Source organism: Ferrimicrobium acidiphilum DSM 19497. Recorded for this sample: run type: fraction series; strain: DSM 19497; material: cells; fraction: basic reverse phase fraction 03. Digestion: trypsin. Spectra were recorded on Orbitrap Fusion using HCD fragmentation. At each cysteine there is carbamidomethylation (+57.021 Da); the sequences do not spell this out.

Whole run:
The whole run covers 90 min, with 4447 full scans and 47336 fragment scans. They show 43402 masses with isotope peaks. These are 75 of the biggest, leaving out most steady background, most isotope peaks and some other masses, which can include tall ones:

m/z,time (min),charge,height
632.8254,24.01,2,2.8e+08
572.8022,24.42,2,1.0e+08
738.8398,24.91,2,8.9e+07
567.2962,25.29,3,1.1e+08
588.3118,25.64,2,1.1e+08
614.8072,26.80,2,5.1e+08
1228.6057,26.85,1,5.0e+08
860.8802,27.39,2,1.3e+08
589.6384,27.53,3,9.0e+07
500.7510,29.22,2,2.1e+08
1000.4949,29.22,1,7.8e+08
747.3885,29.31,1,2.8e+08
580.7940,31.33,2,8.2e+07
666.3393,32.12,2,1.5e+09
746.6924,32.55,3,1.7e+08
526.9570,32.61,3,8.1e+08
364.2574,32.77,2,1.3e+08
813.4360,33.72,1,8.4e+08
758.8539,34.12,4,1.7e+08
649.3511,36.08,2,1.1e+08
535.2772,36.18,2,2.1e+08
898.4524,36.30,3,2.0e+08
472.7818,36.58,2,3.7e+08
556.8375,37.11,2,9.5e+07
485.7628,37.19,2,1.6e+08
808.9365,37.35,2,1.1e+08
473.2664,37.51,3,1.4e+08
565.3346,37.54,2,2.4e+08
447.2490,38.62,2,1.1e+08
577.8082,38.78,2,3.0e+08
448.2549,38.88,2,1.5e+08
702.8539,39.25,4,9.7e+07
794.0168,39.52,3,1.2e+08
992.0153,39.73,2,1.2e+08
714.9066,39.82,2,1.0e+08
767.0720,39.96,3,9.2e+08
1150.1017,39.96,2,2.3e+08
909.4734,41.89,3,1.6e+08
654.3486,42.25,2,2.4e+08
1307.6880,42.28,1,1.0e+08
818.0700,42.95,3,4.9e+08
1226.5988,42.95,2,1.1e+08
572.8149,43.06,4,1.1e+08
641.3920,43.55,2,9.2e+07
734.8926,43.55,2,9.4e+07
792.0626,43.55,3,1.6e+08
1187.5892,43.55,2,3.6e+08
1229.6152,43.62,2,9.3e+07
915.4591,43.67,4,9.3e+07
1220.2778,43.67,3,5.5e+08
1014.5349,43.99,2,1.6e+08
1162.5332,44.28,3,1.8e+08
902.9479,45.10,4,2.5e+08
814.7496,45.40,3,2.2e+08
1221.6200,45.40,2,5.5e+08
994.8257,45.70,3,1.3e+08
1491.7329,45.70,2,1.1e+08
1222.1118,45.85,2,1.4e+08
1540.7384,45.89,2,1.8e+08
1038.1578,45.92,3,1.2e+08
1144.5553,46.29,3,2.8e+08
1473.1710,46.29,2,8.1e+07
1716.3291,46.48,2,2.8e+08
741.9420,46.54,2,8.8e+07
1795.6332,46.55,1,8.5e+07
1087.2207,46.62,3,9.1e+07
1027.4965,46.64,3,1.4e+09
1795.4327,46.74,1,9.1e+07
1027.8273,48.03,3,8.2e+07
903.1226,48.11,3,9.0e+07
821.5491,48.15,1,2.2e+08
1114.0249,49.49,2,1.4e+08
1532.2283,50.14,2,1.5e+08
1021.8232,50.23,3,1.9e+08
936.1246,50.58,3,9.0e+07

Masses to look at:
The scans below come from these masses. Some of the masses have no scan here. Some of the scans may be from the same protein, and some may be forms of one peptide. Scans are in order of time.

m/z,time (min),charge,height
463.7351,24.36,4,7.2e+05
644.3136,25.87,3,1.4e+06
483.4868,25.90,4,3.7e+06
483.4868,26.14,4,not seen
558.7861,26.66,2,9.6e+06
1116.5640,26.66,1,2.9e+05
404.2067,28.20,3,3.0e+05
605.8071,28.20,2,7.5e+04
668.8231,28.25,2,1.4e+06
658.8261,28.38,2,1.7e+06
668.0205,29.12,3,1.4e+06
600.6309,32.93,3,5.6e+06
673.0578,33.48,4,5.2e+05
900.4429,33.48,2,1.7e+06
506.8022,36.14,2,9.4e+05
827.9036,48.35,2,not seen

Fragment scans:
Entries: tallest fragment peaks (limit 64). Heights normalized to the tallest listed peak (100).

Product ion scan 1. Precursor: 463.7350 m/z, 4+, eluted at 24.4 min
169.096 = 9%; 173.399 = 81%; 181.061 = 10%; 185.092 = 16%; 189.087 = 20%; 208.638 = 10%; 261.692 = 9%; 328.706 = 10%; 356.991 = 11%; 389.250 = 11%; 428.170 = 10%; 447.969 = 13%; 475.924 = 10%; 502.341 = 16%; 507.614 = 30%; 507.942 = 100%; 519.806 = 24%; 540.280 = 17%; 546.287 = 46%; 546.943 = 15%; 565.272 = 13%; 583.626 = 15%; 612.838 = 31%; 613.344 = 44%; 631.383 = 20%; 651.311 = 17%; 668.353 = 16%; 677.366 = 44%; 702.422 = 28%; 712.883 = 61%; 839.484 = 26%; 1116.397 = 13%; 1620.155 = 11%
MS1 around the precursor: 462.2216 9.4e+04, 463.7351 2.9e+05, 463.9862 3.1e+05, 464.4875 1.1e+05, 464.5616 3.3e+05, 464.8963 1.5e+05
Assignment: SQ[+0.9840]NPAQ[+0.9840]ADKAHAEITLR (fair, 65%); else SQN[+0.9840]PAQ[+0.9840]ADKAHAEITLR (speculative, 30%)
Localization is not certain.
What each peak is (best match): a2 = 189.087, y3 = 389.250, b4 = 428.170, y4 = 502.341, y14^3+ = 507.942, y9^2+ = 519.806, y11^2+ = 612.838, y11^2+ isotope = 613.344, y5 = 631.383, y12-18^2+ = 668.353, y12^2+ = 677.366, y6 = 702.422, y13^2+ = 712.883, y7 = 839.484

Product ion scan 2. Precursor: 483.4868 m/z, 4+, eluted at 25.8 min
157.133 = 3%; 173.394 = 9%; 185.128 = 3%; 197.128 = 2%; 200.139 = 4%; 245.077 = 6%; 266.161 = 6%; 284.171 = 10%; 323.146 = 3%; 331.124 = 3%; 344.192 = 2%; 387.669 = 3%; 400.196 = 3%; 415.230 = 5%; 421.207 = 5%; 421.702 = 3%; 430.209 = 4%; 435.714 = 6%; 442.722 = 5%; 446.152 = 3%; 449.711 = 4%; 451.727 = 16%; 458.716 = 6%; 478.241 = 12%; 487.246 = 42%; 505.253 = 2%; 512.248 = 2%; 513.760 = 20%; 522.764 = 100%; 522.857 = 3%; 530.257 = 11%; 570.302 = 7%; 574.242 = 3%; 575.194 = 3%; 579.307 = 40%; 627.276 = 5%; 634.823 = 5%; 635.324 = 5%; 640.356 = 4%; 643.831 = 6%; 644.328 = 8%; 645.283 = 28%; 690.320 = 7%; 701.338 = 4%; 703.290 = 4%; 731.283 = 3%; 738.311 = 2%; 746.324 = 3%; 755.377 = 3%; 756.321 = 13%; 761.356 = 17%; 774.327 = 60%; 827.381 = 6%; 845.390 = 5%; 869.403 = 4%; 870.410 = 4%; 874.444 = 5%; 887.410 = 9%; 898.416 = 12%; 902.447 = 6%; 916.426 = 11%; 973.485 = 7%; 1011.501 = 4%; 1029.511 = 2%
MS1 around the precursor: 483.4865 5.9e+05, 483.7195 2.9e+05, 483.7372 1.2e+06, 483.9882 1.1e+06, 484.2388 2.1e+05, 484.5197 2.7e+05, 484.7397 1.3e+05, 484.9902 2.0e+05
Assignment: AKGSADDELAAFDRAEHK (firm, 99%)
What each peak is: LA-28 internal = 157.133, LA internal = 185.128, b2 = 200.139, DE internal = 245.077, y2-18 = 266.161, y2 = 284.171, b7^2+ = 323.146, GSAD internal = 331.124, b4 = 344.192, b8^2+ = 387.669, b5 = 415.230, y7-18^2+ = 442.722, y7^2+ = 451.727, y8-18^2+ = 478.241, y8^2+ = 487.246, b6-18 = 512.248, y9-18^2+ = 513.760, y9^2+ = 522.764, b6 = 530.257, y10-18^2+ = 570.302, y10^2+ = 579.307, b7-18 = 627.276, y11-18^2+ = 634.823, y11-18^2+ isotope = 635.324, y5 = 640.356, y11^2+ = 643.831, y11^2+ isotope = 644.328, b7 = 645.283, y12^2+ = 701.338, y6 = 755.377, b8-18 = 756.321, b8 = 774.327, b9-18 = 869.403, b9-18 isotope = 870.410, b9 = 887.410, y7 = 902.447, y8 = 973.485

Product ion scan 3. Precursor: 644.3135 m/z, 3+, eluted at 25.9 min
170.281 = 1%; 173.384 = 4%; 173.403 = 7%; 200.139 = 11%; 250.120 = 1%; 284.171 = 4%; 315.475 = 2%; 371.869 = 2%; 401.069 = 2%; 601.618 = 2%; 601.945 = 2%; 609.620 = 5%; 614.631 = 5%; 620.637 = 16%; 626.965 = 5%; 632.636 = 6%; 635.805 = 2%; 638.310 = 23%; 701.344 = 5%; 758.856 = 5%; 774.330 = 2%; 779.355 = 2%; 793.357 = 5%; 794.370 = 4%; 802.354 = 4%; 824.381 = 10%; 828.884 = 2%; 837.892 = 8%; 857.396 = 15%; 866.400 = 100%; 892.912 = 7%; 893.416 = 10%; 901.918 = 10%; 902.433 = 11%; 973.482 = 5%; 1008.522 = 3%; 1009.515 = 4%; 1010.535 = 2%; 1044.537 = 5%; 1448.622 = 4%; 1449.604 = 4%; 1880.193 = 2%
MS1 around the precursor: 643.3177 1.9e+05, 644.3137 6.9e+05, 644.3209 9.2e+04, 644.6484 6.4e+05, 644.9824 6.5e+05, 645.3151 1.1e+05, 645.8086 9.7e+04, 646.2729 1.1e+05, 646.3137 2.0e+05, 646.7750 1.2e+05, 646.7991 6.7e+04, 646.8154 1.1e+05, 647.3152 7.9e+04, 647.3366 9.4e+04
Same neutral mass as scan 2, at another charge and at about the same time. Shared peaks include scan 2's b2, b8, y2, y7, y8 and y12^2+.
Assignment: AKGSADDELAAFDRAEHK (firm, 99%)
What each peak is: b2 = 200.139, y2 = 284.171, y17^3+ = 620.637, precursor-18^3+ = 638.310, y12^2+ = 701.344, y13^2+ = 758.856, b8 = 774.330, y14^2+ = 794.370, b16^2+ = 824.381, y15-18^2+ = 828.884, y15^2+ = 837.892, y16-18^2+ = 857.396, y16^2+ = 866.400, b17^2+ = 892.912, b17^2+ isotope = 893.416, y7 = 902.433, y8 = 973.482, y9 = 1044.537

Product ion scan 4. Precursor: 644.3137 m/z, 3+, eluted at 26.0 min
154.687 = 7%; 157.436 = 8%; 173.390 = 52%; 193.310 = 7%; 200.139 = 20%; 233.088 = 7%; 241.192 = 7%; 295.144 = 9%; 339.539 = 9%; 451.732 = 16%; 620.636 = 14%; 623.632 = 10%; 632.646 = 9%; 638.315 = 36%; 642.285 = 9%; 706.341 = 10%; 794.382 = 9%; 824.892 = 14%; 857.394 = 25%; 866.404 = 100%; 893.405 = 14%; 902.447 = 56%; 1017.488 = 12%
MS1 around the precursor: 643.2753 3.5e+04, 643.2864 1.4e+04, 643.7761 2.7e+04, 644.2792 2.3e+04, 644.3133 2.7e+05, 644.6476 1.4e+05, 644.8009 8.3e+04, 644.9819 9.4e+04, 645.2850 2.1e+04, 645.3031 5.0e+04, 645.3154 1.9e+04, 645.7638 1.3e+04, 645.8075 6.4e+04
The same precursor as scan 3 and at about the same time. Shared peaks include scan 3's b2, y7, y14^2+, y16^2+ and y17^3+.
Assignment: AKGSADDELAAFDRAEHK (tentative, 60%); else other (tentative, 40%)
What each peak is: b2 = 200.139, y7^2+ = 451.732, y17^3+ = 620.636, precursor-18^3+ = 638.315, y14^2+ = 794.382, y16-18^2+ = 857.394, y16^2+ = 866.404, y7 = 902.447

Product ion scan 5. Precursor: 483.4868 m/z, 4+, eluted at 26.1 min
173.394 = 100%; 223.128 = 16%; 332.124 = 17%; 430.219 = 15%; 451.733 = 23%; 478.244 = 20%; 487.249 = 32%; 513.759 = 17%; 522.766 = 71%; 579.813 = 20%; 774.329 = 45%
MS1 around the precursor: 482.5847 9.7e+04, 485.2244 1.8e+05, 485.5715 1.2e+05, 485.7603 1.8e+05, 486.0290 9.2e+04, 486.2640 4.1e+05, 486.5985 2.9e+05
The same precursor as scan 2 and at about the same time. Recurring here: scan 2's b8, y7^2+, y8^2+ and y9^2+.
Assignment: AKGSADDELAAFDRAEHK (tentative, 60%); else other (tentative, 40%)
What each peak is: y7^2+ = 451.733, y8-18^2+ = 478.244, y8^2+ = 487.249, y9-18^2+ = 513.759, y9^2+ = 522.766, b8 = 774.329

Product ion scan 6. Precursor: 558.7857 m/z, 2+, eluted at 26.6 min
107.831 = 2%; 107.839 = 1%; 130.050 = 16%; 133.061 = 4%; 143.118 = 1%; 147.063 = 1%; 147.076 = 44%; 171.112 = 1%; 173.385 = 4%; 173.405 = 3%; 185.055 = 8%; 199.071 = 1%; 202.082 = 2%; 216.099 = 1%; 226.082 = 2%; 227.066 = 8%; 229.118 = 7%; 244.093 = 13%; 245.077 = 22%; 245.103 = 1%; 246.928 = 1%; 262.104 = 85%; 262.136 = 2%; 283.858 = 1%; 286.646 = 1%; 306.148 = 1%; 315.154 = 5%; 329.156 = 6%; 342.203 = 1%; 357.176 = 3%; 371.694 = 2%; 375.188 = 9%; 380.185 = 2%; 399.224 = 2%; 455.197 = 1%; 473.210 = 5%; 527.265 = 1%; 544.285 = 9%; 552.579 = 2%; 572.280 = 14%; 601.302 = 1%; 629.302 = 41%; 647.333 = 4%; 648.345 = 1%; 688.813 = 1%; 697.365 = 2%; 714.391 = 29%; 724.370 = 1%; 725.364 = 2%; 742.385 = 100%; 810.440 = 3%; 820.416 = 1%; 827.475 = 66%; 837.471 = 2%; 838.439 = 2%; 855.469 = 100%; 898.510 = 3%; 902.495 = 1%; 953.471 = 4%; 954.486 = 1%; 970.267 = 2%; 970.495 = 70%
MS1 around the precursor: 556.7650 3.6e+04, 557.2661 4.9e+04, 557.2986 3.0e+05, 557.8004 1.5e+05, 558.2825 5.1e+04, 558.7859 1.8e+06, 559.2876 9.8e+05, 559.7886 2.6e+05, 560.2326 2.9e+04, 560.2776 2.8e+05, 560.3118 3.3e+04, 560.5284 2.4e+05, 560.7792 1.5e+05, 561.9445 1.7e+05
Assignment: RGDGSVGLIDQ (firm, 99%)
What each peak is: y1-17 = 130.050, GL-28 internal = 143.118, y1 = 147.076, GL internal = 171.112, ID internal = 229.118, y2-18 = 244.093, y2-17 = 245.077, y2 = 262.104, b6^2+ = 286.646, b7-18^2+ = 306.148, b7^2+ = 315.154, b3 = 329.156, LID internal = 342.203, y3-18 = 357.176, b8^2+ = 371.694, y3 = 375.188, GLID internal = 399.224, b5-18 = 455.197, b5 = 473.210, a6 = 544.285, b6 = 572.280, a7 = 601.302, b7 = 629.302, a8 = 714.391, b8-18 = 724.370, b8-17 = 725.364, b8 = 742.385, a9 = 827.475, b9-17 = 838.439, b9 = 855.469, b10-17 = 953.471, b10 = 970.495

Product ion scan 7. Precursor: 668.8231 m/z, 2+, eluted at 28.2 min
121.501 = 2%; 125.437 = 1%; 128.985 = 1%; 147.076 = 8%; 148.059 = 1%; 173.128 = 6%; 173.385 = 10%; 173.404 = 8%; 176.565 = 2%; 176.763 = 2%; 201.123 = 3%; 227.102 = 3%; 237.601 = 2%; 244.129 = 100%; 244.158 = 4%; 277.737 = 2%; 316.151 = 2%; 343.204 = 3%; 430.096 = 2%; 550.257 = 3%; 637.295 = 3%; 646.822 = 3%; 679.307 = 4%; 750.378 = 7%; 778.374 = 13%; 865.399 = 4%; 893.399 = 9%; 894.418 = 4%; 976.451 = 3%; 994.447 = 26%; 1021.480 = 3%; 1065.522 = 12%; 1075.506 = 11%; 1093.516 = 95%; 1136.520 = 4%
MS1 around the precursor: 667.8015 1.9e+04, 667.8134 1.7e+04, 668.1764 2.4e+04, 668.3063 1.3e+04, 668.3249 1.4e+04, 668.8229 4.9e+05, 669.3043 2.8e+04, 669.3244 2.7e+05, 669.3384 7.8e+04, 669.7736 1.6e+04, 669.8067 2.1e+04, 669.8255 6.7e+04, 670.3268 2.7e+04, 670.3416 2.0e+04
Assignment: TVDPSHLDEVPQ (firm, 98%)
What each peak is: y1 = 147.076, a2 = 173.128, b2 = 201.123, y2-17 = 227.102, y2 = 244.129, b3 = 316.151, b6 = 637.295, PSHLDE internal = 679.307, b7 = 750.378, b8 = 865.399, b9 = 994.447, a10 = 1065.522, b10-18 = 1075.506, b10 = 1093.516, y10 = 1136.520

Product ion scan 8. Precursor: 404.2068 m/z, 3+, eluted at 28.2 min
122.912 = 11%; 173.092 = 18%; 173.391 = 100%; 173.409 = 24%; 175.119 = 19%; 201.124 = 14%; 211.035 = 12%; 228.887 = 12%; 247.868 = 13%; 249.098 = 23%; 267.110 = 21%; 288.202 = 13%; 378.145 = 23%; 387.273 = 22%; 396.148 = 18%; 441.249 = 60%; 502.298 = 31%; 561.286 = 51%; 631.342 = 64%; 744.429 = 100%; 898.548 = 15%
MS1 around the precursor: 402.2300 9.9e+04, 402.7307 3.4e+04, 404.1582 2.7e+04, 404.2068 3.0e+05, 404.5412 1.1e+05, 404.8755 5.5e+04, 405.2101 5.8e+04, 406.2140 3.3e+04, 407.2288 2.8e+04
Assignment: AEEHLEDVLR (firm, 99%)
What each peak is: a2 = 173.092, y1 = 175.119, EH-18 internal = 249.098, EH internal = 267.110, y2 = 288.202, y3 = 387.273, y7^2+ = 441.249, y4 = 502.298, y9-18^2+ = 561.286, y5 = 631.342, y6 = 744.429

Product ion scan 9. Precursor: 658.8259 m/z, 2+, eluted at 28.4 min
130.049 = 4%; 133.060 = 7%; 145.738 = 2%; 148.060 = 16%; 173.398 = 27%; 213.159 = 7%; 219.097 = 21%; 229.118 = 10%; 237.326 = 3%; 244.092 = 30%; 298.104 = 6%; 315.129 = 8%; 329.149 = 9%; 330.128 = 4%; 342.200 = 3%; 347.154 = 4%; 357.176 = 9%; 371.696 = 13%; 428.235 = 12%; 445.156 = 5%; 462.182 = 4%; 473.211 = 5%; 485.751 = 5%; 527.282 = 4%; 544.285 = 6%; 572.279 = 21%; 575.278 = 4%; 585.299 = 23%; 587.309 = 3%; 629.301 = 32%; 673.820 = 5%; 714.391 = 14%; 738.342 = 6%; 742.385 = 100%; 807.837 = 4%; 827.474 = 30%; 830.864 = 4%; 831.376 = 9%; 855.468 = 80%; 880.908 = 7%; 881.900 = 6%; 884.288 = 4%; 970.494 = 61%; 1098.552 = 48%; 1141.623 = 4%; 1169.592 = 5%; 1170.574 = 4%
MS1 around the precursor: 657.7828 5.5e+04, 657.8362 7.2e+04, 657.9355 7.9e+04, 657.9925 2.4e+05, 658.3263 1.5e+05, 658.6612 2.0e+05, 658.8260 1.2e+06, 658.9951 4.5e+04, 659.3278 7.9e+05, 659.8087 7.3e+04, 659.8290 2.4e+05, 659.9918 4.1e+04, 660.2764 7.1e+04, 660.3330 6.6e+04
Compared with scan 6, the neutral mass is about 200.08 Da heavier. Recurring here: that scan's b5, b6, b7, b8, b8^2+, b9 and b10. Moved by the same mass: that scan's y1 to 347.154 (y3 here), y2 to 462.182 (y4 here).
Assignment: RGDGSVGLIDQAE (firm, 99%)
What each peak is: y1-18 = 130.049, y1 = 148.060, y2 = 219.097, ID internal = 229.118, DQ internal = 244.092, DQA internal = 315.129, y3-18 = 329.149, y3-17 = 330.128, LID internal = 342.200, y3 = 347.154, IDQ internal = 357.176, b8^2+ = 371.696, b9^2+ = 428.235, y4-17 = 445.156, y4 = 462.182, b5 = 473.211, b10^2+ = 485.751, a6 = 544.285, b6 = 572.279, b12^2+ = 585.299, b7 = 629.301, a8 = 714.391, b8 = 742.385, a9 = 827.474, b9 = 855.468, b10 = 970.494, b11 = 1098.552, b12 = 1169.592

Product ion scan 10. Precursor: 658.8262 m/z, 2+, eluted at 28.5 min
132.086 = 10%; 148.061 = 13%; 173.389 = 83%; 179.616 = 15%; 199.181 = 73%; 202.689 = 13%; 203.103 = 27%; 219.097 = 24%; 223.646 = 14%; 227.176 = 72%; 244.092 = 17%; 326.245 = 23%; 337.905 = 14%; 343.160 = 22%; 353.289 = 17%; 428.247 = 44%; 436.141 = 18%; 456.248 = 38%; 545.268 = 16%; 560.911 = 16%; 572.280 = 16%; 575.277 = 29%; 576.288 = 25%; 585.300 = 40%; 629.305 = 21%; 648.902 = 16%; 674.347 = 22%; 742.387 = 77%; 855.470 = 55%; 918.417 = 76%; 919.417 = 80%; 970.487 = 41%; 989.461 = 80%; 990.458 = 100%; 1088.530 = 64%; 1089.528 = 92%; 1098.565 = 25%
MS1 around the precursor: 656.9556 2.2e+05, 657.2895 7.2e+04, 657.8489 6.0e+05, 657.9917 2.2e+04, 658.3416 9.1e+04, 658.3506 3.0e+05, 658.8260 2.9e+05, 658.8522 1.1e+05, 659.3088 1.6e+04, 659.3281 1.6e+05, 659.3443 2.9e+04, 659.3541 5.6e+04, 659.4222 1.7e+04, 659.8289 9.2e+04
The same precursor as scan 9 and at about the same time. Recurring here: scan 9's b7, b8, b9, b10, b11, b12^2+, y1 and y2.
Assignment: RGDGSVGLIDQAE (firm, 99%)
What each peak is: y1 = 148.061, y2 = 219.097, b6 = 572.280, y5 = 575.277, b12-18^2+ = 576.288, b12^2+ = 585.300, b7 = 629.305, b8 = 742.387, b9 = 855.470, b10 = 970.487, b11 = 1098.565

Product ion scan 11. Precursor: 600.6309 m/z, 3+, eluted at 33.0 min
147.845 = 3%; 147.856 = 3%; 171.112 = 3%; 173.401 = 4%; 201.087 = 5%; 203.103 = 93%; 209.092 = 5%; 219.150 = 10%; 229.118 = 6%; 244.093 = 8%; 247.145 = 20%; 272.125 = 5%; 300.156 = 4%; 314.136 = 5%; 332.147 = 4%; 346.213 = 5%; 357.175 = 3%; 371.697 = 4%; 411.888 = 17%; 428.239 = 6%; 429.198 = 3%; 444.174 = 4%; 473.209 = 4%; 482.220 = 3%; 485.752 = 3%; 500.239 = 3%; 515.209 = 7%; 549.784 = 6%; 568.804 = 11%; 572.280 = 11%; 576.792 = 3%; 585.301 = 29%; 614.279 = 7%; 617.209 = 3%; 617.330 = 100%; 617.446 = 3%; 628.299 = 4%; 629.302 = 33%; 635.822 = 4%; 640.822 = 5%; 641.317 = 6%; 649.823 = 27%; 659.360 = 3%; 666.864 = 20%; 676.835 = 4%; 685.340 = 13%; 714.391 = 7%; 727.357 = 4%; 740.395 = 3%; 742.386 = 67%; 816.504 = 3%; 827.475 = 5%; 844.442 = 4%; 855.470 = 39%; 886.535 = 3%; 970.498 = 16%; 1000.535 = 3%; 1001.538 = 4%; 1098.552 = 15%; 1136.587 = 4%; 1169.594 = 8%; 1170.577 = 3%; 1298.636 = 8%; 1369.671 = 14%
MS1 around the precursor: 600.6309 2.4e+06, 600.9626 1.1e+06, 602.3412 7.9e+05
Relative to scan 10, this peptide measures about 483.23 Da heavier. Recurring here: that scan's b6, b7, b8, b9, b10, b11 and b12^2+.
Assignment: RGDGSVGLIDQAEAVEPS (firm, 99%)
What each peak is: GL internal = 171.112, AE internal = 201.087, y2 = 203.103, ID internal = 229.118, DQ internal = 244.093, AEA internal = 272.125, EAV internal = 300.156, y3-18 = 314.136, y3 = 332.147, IDQ internal = 357.175, b8^2+ = 371.697, b9^2+ = 428.239, EAVE internal = 429.198, DQAE internal = 444.174, b5 = 473.209, b10^2+ = 485.752, b11^2+ = 549.784, b6 = 572.280, b12-17^2+ = 576.792, b12^2+ = 585.301, b7 = 629.302, b13-18^2+ = 640.822, b13^2+ = 649.823, b14^2+ = 685.340, a8 = 714.391, b8 = 742.386, a9 = 827.475, b9 = 855.470, b10 = 970.498, b11 = 1098.552, b12 = 1169.594, b13 = 1298.636, b14 = 1369.671

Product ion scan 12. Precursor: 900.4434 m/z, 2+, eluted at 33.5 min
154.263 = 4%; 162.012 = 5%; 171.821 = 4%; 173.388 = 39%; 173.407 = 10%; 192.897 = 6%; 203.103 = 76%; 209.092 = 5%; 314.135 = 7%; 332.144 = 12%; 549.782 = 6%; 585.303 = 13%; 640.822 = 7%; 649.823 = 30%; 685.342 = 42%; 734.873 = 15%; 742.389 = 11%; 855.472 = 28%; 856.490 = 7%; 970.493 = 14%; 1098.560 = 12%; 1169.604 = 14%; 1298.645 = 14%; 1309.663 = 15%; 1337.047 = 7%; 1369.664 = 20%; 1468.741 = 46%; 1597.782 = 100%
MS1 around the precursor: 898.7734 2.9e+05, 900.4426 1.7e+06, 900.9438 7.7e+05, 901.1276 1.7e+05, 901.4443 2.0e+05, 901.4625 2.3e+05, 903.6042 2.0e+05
Same neutral mass as scan 11, in a different charge state. Shared peaks include scan 11's b12, b12^2+, b13, b13^2+, b14, b14^2+, y2 and y3.
Assignment: RGDGSVGLIDQAEAVEPS (firm, 99%)
What each peak is: y2 = 203.103, y3-18 = 314.135, y3 = 332.144, b11^2+ = 549.782, b12^2+ = 585.303, b13-18^2+ = 640.822, b13^2+ = 649.823, b14^2+ = 685.342, b15^2+ = 734.873, b8 = 742.389, b9 = 855.472, b10 = 970.493, b11 = 1098.560, b12 = 1169.604, b13 = 1298.645, y13-18 = 1309.663, b14 = 1369.664, b15 = 1468.741, b16 = 1597.782

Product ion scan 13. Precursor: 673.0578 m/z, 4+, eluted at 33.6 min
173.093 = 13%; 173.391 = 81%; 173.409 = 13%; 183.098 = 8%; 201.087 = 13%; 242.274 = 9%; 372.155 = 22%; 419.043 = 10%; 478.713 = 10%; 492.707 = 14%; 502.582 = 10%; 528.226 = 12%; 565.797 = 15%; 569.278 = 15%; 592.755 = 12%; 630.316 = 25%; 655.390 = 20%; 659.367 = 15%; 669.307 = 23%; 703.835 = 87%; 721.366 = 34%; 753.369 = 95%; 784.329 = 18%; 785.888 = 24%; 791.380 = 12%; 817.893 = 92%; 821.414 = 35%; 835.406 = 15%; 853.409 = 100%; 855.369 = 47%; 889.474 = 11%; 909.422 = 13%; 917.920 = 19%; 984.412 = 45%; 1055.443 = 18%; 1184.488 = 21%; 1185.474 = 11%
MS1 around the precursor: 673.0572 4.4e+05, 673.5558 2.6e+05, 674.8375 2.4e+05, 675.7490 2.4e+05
Assignment: GM[+15.9949]DHVIDAEAEVM[+15.9949]EAREDELLER (good, 90%)
What each peak is: AE-28 internal = 173.093, AE internal = 201.087, b9^2+ = 492.707, y12^3+ = 502.582, b10^2+ = 528.226, y9^2+ = 565.797, y14^3+ = 569.278, b11^2+ = 592.755, y10^2+ = 630.316, y5 = 659.367, b6 = 669.307, y11^2+ = 703.835, y12-64^2+ = 721.366, y12^2+ = 753.369, b7 = 784.329, y13-64^2+ = 785.888, y13^2+ = 817.893, y14-64^2+ = 821.414, y14^2+ = 853.409, b8 = 855.369, y15-17^2+ = 909.422, y15^2+ = 917.920, b9 = 984.412, b10 = 1055.443, b11 = 1184.488

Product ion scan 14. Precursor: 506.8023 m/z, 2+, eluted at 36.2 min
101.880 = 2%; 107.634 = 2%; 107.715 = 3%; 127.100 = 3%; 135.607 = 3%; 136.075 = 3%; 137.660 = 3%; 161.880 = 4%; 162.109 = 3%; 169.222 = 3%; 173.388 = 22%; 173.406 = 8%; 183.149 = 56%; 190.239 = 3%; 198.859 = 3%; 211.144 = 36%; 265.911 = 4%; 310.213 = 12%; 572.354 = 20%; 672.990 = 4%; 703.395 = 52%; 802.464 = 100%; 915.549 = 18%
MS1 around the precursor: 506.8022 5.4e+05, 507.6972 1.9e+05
Assignment: PIVMGILNR (firm, 99%)
What each peak is: a2 = 183.149, b2 = 211.144, b3 = 310.213, y5 = 572.354, y6 = 703.395, y7 = 802.464, y8 = 915.549

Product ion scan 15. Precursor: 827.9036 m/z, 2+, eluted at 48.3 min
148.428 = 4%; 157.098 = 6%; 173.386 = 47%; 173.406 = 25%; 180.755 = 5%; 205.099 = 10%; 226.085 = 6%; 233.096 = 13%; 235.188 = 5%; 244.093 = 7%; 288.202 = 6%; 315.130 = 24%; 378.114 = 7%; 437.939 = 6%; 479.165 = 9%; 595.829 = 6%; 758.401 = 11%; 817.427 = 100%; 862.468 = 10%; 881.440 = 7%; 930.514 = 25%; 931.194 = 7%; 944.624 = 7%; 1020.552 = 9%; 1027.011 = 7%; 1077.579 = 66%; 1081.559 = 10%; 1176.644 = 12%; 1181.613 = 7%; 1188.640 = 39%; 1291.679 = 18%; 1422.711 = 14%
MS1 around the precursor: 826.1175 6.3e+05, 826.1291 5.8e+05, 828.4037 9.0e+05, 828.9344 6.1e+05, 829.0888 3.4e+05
Assignment: TMMDVFLPAMTELR (firm, 99%)
What each peak is: a2 = 205.099, b2 = 233.096, y2 = 288.202, MMD internal = 378.114, b4 = 479.165, y7 = 817.427, y8 = 930.514, y9 = 1077.579, y10 = 1176.644, y11 = 1291.679, y12 = 1422.711

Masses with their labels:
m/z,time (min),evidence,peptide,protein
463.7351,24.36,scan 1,SQ[+0.9840]NPAQ[+0.9840]ADKAHAEITLR (site uncertain),hpf
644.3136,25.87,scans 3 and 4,AKGSADDELAAFDRAEHK,hpf
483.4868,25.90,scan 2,AKGSADDELAAFDRAEHK,hpf
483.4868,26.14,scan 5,AKGSADDELAAFDRAEHK (uncertain),"hpf, if the peptide is right"
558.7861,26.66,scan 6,RGDGSVGLIDQ,hpf
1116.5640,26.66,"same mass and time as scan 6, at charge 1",RGDGSVGLIDQ,hpf
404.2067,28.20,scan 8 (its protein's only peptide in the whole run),AEEHLEDVLR,mshD1 (rests on one peptide)
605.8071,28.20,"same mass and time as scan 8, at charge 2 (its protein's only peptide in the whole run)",AEEHLEDVLR,mshD1 (rests on one peptide)
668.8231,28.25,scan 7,TVDPSHLDEVPQ,hpf
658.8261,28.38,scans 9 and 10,RGDGSVGLIDQAE,hpf
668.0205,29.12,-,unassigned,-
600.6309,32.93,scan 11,RGDGSVGLIDQAEAVEPS,hpf
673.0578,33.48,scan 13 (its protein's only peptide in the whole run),GM[+15.9949]DHVIDAEAEVM[+15.9949]EAREDELLER,ybeY (rests on one peptide)
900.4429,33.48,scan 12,RGDGSVGLIDQAEAVEPS,hpf
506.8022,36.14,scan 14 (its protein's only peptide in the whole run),PIVMGILNR,folP2 (rests on one peptide)
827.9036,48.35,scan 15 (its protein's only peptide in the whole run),TMMDVFLPAMTELR,dhaL (rests on one peptide)

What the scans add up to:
- Scans 1, 2, 3, 6, 7, 9, 10, 11 and 12: 6 peptides of Ribosome hibernation promoting factor (hpf, A0A0D8FUW9). These scans cover residues 44-60, 68-85, 110-121 and 166-183 of its 183 residues. Scans 4 and 5 may belong here too.